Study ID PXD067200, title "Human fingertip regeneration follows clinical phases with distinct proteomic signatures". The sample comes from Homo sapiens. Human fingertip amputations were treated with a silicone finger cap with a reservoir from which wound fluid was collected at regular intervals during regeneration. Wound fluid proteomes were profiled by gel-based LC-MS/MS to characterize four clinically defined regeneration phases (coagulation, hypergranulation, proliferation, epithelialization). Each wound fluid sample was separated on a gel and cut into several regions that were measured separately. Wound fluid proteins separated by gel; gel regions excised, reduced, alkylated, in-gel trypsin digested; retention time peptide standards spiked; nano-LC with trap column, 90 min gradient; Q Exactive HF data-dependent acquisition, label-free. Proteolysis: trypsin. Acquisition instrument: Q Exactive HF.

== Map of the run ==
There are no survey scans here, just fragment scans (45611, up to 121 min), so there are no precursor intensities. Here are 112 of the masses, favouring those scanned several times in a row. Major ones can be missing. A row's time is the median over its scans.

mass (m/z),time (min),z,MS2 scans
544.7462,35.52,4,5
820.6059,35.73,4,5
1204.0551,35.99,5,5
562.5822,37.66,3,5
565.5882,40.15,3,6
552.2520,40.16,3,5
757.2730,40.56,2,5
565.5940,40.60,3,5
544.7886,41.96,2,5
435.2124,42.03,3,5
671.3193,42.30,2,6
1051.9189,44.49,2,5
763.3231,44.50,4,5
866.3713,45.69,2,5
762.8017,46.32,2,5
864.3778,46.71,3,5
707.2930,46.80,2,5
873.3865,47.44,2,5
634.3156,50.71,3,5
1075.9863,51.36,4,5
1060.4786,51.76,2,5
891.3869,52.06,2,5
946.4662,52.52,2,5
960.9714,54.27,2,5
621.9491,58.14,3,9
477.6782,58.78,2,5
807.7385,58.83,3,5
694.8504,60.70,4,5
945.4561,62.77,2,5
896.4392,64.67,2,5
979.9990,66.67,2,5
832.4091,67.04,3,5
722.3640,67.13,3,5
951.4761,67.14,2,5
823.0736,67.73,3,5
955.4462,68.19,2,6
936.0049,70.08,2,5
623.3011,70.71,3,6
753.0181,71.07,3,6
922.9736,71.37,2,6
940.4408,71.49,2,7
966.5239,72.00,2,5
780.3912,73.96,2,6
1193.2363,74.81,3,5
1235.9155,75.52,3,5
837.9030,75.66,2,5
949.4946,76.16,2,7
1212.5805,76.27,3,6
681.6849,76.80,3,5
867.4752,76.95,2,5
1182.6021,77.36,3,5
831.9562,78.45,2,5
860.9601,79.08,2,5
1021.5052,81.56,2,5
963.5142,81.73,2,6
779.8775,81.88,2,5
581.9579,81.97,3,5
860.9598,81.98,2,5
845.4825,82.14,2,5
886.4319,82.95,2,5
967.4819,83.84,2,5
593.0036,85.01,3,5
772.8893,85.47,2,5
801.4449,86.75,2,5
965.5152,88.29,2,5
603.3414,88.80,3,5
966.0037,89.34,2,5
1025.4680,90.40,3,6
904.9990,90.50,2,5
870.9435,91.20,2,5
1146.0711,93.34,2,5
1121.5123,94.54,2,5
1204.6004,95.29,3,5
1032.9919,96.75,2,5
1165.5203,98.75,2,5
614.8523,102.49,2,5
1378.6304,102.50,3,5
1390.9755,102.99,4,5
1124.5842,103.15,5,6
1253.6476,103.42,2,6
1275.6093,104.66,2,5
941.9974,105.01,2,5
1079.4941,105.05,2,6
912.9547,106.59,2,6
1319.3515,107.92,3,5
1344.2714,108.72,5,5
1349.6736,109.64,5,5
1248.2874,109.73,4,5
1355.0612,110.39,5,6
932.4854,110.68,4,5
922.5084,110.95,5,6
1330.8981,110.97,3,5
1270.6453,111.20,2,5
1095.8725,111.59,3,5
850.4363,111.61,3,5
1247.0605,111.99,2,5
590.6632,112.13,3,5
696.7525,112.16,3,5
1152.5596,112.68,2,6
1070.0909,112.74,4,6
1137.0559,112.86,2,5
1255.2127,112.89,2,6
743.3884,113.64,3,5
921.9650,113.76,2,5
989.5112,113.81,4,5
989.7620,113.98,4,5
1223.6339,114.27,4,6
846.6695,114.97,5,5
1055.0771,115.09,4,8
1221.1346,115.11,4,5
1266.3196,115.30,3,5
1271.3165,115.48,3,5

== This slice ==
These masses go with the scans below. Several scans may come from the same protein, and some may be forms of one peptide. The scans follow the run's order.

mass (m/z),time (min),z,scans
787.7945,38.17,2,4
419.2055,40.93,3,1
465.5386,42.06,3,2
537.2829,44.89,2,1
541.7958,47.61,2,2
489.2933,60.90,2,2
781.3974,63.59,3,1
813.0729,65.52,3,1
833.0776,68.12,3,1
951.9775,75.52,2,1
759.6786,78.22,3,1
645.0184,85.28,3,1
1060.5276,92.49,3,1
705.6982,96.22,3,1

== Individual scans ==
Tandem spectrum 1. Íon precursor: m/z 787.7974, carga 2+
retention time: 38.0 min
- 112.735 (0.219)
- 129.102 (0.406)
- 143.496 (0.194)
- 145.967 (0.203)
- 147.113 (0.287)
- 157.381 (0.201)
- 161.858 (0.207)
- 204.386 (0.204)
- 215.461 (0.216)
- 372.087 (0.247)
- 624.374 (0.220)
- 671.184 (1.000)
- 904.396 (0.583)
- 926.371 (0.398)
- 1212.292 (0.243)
Candidates: no reliable match

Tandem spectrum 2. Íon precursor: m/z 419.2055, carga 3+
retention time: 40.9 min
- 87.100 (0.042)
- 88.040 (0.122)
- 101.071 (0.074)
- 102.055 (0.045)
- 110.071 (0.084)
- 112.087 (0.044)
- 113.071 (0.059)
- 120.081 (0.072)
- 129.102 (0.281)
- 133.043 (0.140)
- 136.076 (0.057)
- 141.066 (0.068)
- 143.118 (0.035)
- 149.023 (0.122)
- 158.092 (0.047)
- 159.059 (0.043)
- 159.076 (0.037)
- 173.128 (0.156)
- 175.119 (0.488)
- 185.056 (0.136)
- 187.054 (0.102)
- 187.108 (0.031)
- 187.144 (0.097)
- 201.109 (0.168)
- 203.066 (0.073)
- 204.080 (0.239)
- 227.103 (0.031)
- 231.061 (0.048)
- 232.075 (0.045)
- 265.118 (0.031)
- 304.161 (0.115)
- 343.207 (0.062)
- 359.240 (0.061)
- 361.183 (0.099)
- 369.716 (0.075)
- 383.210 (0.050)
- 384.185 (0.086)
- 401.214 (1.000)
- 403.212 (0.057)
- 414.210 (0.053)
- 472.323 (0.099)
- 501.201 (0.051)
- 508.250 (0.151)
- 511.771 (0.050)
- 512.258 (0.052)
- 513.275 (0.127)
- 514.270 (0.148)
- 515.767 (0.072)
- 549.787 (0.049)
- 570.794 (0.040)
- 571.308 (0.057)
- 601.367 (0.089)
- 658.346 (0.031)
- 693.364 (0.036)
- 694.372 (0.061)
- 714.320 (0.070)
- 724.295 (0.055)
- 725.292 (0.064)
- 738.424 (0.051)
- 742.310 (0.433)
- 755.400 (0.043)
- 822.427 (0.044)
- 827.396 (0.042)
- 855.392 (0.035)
Candidates: {"DS[Formyl]NRPSGIPER": "75%", "[Formyl]-DSNRPSGIPER": "15%"}
Peak identities for the leading candidate: 88.040: a1 | 102.055: immonium E | 112.087: immonium R-17 | 158.092: y1-17 | 175.119: y1 | 201.109: y3^2 | 203.066: a2 | 227.103: internal PE | 231.061: b2 | 304.161: y2 | 383.210: y3-18 | 384.185: y3-17 | 401.214: y3 | 501.201: b4 | 513.275: y9^2 | 570.794: y10^2 | 658.346: y6 | 724.295: b7-18 | 725.292: b7-17 | 742.310: b7 | 755.400: y7 | 827.396: a8 | 855.392: b8

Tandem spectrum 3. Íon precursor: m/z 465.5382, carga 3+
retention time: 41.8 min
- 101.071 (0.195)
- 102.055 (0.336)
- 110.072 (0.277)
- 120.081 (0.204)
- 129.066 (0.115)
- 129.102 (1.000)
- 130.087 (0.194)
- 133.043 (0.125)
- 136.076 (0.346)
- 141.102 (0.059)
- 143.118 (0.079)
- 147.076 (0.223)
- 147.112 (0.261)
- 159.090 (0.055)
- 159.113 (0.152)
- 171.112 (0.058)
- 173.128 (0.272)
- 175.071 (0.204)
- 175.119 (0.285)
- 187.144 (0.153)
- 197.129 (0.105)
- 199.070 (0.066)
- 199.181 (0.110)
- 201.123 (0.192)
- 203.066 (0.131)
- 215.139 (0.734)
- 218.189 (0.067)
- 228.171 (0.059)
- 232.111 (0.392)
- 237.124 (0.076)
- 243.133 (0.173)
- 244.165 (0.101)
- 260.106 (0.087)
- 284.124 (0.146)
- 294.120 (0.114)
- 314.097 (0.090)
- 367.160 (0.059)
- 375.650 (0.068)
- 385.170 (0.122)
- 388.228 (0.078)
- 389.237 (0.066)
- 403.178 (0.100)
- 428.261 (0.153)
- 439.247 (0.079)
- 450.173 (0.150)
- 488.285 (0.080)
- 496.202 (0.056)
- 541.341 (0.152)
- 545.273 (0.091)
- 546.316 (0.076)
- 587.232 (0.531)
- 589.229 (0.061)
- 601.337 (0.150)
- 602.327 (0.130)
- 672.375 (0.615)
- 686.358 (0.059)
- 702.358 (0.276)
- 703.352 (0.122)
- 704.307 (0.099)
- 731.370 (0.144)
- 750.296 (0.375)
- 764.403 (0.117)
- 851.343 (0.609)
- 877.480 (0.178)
Candidates: {"LEDSVTYHC[Carbamidomethyl]S[Formyl]R": "90%"}
Peak identities: 102.055: immonium E | 110.072: immonium H | 133.043: immonium C(cam) | 136.076: immonium Y | 175.119: y1 | 215.139: a2 | 243.133: b2 | 294.120: y4^2 | 375.650: y5^2 | 403.178: internal DSVT | 450.173: y3 | 587.232: y4 | 750.296: y5 | 851.343: y6

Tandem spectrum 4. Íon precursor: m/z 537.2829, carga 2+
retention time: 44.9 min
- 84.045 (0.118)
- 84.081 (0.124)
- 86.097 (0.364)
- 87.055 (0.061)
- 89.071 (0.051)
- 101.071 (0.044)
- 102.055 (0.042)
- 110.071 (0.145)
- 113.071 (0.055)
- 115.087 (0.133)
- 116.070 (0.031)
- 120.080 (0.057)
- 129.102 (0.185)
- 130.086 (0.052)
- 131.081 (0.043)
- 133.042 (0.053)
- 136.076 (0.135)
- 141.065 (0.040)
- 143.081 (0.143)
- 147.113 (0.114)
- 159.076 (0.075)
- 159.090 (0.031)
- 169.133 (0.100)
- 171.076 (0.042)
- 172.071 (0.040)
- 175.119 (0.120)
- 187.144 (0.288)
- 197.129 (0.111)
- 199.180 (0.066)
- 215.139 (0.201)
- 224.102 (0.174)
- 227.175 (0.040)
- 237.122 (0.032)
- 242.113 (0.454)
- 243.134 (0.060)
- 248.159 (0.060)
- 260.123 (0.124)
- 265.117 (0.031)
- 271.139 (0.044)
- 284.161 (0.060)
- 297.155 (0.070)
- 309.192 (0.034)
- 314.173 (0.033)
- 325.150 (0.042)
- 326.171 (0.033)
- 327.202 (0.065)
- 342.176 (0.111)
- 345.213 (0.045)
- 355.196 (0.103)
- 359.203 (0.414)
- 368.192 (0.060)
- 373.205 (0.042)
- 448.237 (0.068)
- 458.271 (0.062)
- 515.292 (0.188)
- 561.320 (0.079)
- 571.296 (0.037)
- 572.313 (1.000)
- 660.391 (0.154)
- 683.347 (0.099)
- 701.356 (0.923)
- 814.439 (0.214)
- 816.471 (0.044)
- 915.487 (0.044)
Candidates: {"ASTLAS[Formyl]GVPSR": "85%"}
Peak identities: 86.097: immonium L/I | 131.081: a2 | 141.065: b2-18 | 159.076: b2 | 169.133: internal VP-28 | 175.119: y1 | 187.144: internal TL-28 | 197.129: internal VP | 215.139: internal TL | 242.113: b3-18 | 260.123: b3 | 284.161: internal VPS | 342.176: y3-17 | 345.213: a4 | 355.196: b4-18 | 359.203: y3 | 373.205: b4 | 458.271: y4 | 515.292: y5 | 683.347: y7-18 | 701.356: y7 | 814.439: y8 | 915.487: y9

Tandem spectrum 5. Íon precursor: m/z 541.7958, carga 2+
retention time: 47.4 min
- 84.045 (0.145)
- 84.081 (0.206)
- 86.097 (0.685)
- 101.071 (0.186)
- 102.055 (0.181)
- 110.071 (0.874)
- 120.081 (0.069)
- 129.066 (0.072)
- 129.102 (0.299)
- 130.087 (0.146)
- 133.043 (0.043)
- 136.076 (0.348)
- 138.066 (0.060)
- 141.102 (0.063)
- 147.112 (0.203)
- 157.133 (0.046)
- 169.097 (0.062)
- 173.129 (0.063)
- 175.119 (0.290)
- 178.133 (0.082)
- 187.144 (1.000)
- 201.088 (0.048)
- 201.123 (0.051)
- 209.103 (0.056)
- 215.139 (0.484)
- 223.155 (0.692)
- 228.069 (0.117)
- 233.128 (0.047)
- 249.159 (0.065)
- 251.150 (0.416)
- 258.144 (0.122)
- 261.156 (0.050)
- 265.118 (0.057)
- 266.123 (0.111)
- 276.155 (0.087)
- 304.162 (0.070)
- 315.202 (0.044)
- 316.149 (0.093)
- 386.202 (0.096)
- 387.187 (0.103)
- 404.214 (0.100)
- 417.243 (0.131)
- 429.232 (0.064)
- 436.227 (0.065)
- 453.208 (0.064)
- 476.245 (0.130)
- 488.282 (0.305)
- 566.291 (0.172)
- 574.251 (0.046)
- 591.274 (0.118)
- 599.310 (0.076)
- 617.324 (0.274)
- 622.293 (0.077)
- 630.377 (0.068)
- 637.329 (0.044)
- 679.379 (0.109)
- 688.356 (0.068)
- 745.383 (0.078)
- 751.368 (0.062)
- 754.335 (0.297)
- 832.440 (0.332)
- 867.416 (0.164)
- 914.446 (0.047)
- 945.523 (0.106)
Candidates: {"[Formyl]-LPNNVLQEK": "75%"}
Peak identities: 84.045: immonium E-18 | 84.081: immonium K-17 | 86.097: immonium L/I | 101.071: immonium Q | 102.055: immonium E | 129.102: y1-18 | 130.087: y1-17 | 147.112: y1 | 258.144: y2-18 | 276.155: y2 | 386.202: y3-18 | 387.187: y3-17 | 404.214: y3 | 566.291: b5 | 679.379: b6

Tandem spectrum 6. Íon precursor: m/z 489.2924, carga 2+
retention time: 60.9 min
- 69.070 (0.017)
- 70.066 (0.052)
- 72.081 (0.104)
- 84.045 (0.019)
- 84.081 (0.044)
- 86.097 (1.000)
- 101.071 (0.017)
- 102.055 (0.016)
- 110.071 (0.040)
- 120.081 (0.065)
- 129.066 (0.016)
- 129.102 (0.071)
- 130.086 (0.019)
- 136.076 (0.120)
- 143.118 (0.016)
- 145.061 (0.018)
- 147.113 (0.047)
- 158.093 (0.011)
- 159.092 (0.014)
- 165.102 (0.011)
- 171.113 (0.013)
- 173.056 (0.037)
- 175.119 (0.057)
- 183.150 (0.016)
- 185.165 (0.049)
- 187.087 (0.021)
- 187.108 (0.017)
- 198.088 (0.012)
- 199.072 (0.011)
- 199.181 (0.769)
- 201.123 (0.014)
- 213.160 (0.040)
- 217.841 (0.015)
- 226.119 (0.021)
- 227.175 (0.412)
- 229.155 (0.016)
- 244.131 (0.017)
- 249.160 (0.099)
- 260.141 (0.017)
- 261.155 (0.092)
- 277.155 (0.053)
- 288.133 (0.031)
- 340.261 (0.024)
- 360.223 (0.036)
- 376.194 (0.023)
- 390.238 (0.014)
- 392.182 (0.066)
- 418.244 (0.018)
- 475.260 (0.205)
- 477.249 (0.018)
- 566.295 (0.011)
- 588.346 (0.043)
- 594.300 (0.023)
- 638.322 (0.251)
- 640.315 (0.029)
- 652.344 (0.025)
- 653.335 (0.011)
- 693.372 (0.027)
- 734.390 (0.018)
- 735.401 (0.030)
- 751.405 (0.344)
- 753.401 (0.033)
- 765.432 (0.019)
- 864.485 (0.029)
Candidates: {"LLYIGKDR": "99%"}
Peak identities: 84.081: immonium K-17 | 86.097: immonium L/I | 136.076: immonium Y | 143.118: internal IG-28 | 158.093: y1-17 | 171.113: internal IG | 175.119: y1 | 199.181: a2 | 227.175: b2 | 244.131: internal KD | 249.160: internal LY-28 | 277.155: internal LY | 390.238: b3 | 418.244: y3 | 475.260: y4 | 588.346: y5 | 734.390: y6-17 | 751.405: y6 | 864.485: y7

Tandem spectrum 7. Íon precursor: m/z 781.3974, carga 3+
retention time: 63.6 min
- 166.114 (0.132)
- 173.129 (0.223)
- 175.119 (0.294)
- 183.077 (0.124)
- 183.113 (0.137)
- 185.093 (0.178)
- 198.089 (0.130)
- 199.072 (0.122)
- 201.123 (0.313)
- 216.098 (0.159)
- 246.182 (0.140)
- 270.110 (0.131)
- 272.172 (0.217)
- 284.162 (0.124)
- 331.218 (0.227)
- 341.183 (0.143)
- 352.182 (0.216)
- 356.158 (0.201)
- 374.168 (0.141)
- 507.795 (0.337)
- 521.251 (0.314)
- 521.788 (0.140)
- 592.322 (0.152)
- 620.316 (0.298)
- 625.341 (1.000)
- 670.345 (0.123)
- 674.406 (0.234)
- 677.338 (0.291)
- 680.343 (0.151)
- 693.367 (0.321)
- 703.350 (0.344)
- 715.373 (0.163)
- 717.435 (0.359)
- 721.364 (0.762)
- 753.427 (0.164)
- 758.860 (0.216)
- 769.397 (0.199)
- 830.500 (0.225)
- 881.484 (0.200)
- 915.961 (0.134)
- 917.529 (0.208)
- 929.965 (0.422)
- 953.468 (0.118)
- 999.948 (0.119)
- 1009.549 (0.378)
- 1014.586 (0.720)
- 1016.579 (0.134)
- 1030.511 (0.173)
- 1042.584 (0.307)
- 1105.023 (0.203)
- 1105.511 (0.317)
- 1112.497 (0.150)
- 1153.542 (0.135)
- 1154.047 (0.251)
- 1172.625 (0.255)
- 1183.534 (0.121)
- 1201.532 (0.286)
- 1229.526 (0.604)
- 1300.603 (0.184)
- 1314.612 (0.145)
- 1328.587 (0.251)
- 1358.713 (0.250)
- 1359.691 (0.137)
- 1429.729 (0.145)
Candidates: {"VTTVASHTS[Formyl]DSDVPSGVTEVVVK": "10%", "VTTVASHTSDS[Formyl]DVPSGVTEVVVK": "10%", "VTTVAS[Formyl]HTSDSDVPSGVTEVVVK": "10%", "VTTVASHT[Formyl]SDSDVPSGVTEVVVK": "5%"}
Peak identities for the leading candidate: 173.129: y3^2 | 183.113: b2-18 | 201.123: b2 | 246.182: y2 | 284.162: b3-18 | 341.183: internal VPSG | 507.795: y10^2 | 674.406: y6 | 830.500: y8 | 917.529: y9 | 1014.586: y10 | 1201.532: a12 | 1229.526: b12 | 1300.603: a13 | 1328.587: b13

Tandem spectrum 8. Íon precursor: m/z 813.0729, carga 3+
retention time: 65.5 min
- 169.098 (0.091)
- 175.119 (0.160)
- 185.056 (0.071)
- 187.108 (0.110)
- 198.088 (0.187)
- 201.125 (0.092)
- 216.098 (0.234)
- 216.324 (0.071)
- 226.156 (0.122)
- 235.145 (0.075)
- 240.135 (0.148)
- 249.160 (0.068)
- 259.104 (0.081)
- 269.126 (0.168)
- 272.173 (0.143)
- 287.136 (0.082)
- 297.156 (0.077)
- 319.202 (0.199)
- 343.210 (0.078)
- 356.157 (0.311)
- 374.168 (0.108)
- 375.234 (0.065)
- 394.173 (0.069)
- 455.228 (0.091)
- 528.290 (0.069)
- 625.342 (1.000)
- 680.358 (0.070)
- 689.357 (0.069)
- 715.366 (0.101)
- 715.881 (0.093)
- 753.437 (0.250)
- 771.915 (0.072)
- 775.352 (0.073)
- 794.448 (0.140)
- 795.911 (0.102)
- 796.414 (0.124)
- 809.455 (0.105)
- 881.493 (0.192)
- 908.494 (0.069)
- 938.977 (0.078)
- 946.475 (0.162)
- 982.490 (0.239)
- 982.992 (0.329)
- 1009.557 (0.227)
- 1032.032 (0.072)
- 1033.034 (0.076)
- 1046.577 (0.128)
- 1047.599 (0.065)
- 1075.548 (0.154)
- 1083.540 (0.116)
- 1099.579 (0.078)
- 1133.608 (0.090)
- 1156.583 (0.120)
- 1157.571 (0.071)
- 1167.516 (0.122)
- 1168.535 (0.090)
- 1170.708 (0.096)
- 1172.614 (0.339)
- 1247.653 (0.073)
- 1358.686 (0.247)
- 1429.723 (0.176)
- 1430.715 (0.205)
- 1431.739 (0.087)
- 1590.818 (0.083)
Candidates: {"ASQSVS[Dehydrated]SSYLSWYQQKPGQAPR": "20%", "ASQSVSS[Dehydrated]SYLSWYQQKPGQAPR": "20%", "ASQSVSSS[Dehydrated]YLSWYQQKPGQAPR": "20%", "ASQSVSSSYLS[Dehydrated]WYQQKPGQAPR": "20%"}
Peak identities for the leading candidate: 169.098: internal VS[Dehydrated] | 175.119: y1 | 187.108: internal SV | 198.088: internal SQ-18 | 201.125: internal LS | 216.098: internal SQ | 226.156: internal KP | 269.126: b3-18 | 272.173: y2 | 287.136: b3 | 297.156: internal QAP | 343.210: y3 | 356.157: b4-18 | 374.168: b4 | 455.228: b5-18 | 528.290: y5 | 625.342: y6 | 753.437: y7 | 881.493: y8 | 982.992: y17^2 | 1009.557: y9 | 1172.614: y10

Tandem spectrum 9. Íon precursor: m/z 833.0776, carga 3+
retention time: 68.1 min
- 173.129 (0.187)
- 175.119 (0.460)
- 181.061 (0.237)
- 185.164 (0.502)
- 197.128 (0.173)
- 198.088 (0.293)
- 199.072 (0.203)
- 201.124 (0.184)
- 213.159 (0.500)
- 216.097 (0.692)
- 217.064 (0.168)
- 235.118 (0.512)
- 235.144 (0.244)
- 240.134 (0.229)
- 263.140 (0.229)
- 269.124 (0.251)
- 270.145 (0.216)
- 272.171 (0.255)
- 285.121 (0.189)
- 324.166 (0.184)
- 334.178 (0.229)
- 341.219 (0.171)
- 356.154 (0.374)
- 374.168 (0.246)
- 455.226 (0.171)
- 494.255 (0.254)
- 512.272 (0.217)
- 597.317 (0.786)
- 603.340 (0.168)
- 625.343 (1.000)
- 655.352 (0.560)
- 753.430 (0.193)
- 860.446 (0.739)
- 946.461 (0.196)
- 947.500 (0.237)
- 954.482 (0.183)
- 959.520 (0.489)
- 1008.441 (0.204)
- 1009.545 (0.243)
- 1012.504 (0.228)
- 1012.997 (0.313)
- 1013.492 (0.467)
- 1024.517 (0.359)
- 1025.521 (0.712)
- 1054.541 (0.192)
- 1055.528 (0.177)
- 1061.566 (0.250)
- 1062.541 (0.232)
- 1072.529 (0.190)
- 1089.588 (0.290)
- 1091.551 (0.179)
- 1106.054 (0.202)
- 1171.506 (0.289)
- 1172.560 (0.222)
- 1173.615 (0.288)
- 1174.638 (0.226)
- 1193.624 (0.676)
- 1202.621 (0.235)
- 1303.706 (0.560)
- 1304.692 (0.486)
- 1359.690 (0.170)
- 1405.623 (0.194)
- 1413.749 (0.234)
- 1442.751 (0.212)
Candidates: no confident match

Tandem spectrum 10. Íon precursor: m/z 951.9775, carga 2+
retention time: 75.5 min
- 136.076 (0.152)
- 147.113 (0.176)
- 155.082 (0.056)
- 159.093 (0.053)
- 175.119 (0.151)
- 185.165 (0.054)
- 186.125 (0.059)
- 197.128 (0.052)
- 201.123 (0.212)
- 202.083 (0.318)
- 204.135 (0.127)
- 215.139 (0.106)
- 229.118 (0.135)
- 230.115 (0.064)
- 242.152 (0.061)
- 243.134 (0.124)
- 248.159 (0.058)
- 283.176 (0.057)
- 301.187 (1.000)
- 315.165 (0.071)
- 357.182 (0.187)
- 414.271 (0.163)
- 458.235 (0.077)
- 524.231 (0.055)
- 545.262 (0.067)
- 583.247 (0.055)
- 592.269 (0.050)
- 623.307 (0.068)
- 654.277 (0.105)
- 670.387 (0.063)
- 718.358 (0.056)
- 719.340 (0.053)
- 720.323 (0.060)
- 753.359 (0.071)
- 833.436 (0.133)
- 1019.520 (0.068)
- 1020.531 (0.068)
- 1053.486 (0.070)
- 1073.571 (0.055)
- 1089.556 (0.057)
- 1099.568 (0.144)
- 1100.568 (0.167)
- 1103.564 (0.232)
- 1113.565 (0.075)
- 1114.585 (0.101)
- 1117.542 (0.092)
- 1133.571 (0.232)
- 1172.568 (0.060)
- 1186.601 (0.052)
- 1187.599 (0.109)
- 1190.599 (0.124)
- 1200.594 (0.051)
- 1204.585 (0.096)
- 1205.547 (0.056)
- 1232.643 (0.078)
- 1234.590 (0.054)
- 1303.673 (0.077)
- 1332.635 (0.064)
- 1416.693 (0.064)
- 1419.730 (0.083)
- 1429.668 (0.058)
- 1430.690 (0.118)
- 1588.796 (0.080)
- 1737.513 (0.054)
Candidates: {"SNIGNNAVNWYQQLPGK": "99%"}
Peak identities: 136.076: immonium Y | 147.113: y1 | 155.082: internal PG | 159.093: immonium W | 186.125: y2-18 | 202.083: b2 | 204.135: y2 | 242.152: internal QL | 283.176: y3-18 | 301.187: y3 | 315.165: b3 | 414.271: y4 | 583.247: b6-17 | 654.277: b7-17 | 670.387: y6 | 753.359: b8-17 | 1019.520: y8 | 1020.531: y8+i | 1053.486: b10-17 | 1133.571: y9 | 1232.643: y10 | 1303.673: y11 | 1588.796: y14

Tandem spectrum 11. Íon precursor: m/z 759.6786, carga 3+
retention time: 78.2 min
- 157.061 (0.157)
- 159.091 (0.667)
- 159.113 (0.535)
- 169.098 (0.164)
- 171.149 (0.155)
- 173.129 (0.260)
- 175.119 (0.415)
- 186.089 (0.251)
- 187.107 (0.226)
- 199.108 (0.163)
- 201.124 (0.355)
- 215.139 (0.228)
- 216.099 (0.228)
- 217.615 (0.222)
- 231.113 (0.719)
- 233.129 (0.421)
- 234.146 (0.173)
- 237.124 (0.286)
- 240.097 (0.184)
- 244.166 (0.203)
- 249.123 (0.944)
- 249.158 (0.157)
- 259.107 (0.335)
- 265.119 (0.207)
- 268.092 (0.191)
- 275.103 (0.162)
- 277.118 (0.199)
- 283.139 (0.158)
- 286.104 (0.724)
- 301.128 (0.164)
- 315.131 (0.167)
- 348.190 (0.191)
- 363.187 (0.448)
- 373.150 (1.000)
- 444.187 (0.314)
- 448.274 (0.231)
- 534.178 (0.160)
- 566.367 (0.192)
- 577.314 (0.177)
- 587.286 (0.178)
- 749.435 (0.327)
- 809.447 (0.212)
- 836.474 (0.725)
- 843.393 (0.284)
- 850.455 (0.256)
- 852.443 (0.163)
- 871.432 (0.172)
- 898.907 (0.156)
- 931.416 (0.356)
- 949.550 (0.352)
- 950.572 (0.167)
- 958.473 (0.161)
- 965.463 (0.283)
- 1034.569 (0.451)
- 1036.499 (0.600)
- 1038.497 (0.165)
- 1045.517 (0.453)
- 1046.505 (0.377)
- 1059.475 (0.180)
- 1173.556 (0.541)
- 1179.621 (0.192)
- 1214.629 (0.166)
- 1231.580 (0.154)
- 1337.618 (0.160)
Candidates: not identified

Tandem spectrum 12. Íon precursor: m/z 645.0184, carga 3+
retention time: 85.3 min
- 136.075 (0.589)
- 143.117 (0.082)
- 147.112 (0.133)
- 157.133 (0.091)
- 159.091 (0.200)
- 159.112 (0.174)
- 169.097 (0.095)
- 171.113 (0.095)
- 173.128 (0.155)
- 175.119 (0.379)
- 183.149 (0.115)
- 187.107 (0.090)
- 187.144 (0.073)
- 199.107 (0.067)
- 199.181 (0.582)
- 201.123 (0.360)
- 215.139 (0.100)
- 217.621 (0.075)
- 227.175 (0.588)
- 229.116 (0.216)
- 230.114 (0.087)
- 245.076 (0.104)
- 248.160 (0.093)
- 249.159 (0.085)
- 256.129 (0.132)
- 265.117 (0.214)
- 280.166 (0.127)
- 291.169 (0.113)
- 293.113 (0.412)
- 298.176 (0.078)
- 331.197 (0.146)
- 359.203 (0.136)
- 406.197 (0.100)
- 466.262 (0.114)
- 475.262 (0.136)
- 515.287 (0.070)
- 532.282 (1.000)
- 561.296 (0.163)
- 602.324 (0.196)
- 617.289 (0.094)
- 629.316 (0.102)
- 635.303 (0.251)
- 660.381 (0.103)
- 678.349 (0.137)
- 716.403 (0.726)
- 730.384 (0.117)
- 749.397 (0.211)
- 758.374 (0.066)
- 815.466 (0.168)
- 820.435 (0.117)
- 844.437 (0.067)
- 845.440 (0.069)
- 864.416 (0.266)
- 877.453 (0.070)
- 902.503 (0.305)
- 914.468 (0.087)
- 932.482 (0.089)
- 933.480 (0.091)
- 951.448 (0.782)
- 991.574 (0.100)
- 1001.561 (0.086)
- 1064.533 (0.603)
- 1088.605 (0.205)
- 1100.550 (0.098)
Candidates: {"YELTQPLSVSVALGQTAR": "99%"}
Peak identities: 136.075: immonium Y | 175.119: y1 | 265.117: a2 | 280.166: internal PLS-18 | 293.113: b2 | 298.176: internal PLS | 406.197: b3 | 475.262: y4 | 532.282: y5 | 617.289: b5-18 | 635.303: b5 | 716.403: y7 | 815.466: y8 | 845.440: b7 | 902.503: y9 | 914.468: b8-18 | 1088.605: y11

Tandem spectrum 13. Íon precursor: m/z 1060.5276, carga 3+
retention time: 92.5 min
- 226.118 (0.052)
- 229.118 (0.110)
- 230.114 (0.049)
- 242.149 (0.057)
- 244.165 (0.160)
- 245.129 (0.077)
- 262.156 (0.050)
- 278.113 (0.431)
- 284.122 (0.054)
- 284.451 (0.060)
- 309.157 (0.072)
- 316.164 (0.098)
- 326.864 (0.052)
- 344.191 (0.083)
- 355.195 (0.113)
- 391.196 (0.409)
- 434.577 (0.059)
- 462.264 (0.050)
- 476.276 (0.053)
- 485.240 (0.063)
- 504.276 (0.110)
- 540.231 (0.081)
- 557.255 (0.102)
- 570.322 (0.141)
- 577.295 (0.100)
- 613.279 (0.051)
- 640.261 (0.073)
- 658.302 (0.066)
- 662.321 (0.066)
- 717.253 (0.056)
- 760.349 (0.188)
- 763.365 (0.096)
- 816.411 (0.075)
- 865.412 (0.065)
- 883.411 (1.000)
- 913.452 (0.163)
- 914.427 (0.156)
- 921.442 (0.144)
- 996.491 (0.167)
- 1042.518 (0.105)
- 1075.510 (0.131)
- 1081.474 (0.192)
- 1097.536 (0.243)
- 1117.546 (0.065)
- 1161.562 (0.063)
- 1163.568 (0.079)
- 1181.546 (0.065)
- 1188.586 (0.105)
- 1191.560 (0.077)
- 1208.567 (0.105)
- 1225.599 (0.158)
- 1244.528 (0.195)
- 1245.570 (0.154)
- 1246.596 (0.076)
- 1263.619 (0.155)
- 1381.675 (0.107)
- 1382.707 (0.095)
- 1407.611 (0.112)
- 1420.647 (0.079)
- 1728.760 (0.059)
Candidates: {"YNILPEKEEFP[Oxidation]FALGVQTLPQTC[Carbamidomethyl]DEPK": "20%", "YNILPEKEEFPFALGVQTLP[Oxidation]QTC[Carbamidomethyl]DEPK": "15%"}
Peak identities for the leading candidate: 242.149: internal ALG | 244.165: y2 | 278.113: b2 | 355.195: y3-18 | 391.196: b3 | 504.276: b4 | 613.279: internal PEKEE | 760.349: internal PEKEEF | 996.491: b17^2 | 1161.562: y20^2 | 1225.599: y21^2 | 1246.596: b10-17 | 1263.619: b10

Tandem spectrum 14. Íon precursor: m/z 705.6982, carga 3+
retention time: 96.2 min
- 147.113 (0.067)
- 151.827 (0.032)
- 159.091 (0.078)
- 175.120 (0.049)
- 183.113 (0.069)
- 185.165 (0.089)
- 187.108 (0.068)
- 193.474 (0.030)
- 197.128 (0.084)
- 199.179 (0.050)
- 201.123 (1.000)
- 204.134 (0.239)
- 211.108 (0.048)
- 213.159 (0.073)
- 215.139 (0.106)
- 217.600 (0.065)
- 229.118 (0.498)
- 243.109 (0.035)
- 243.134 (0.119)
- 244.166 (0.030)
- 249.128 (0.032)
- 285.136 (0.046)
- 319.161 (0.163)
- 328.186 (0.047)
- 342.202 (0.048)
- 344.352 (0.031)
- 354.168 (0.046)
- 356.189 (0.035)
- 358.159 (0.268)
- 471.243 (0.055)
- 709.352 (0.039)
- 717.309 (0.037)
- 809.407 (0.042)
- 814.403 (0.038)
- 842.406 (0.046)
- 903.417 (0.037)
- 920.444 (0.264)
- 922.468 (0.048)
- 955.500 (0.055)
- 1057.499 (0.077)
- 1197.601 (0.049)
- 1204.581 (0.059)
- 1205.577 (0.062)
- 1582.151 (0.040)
Candidates: {"DLEIEVVLFHPNYNIN[Deamidated]GK": "99%"}
Peak identities: 147.113: y1 | 185.165: internal VL-28 | 187.108: y2-17 | 201.123: a2 | 204.134: y2 | 211.108: b2-18 | 213.159: internal VL | 215.139: internal LE-28 | 229.118: b2 | 243.134: internal LE | 285.136: internal FH | 319.161: y3 | 328.186: internal EVV | 342.202: internal IEV | 358.159: b3 | 471.243: b4 | 709.352: y6 | 814.403: y14-17^2 | 842.406: b14^2 | 903.417: y8-17 | 920.444: y8 | 1057.499: y9 | 1204.581: y10 | 1205.577: y10+i

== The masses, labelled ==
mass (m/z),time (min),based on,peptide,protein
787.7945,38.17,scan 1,unknown,-
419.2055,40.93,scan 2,DS[Formyl]NRPSGIPER (site uncertain),IGLV3-9 (or a close relative)
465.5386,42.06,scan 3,LEDSVTYHC[Carbamidomethyl]S[Formyl]R,CFB
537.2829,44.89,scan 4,ASTLAS[Formyl]GVPSR,-
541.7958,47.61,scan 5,[Formyl]-LPNNVLQEK (uncertain),"AFM, if the peptide is right"
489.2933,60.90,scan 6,LLYIGKDR,CFB
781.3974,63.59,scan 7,VTTVASHTS[Formyl]DSDVPSGVTEVVVK (only a guess),"CLU, if the peptide is right"
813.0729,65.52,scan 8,ASQSVS[Dehydrated]SSYLSWYQQKPGQAPR (site uncertain),IGKV3D-7
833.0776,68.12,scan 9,unknown,-
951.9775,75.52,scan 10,SNIGNNAVNWYQQLPGK,IGLV1-36
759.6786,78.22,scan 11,unknown,-
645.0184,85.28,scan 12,YELTQPLSVSVALGQTAR,IGLV3-9
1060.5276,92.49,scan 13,YNILPEKEEFP[Oxidation]FALGVQTLPQTC[Carbamidomethyl]DEPK (only a guess),"A2M, if the peptide is right"
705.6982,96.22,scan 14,DLEIEVVLFHPNYNIN[Deamidated]GK,CFB

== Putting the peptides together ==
- Scans 2 and 12: 2 peptides of Immunoglobulin lambda variable 3-9 (IGLV3-9, A0A075B6K5). These scans cover residues 21-38 and 69-79 of its 115 residues. 1 of the peptides could also come from a close relative.
- Scans 3, 6 and 14: 3 peptides of Complement factor B (CFB, P00751). These scans cover residues 183-193, 408-415 and 547-564 of its 764 residues.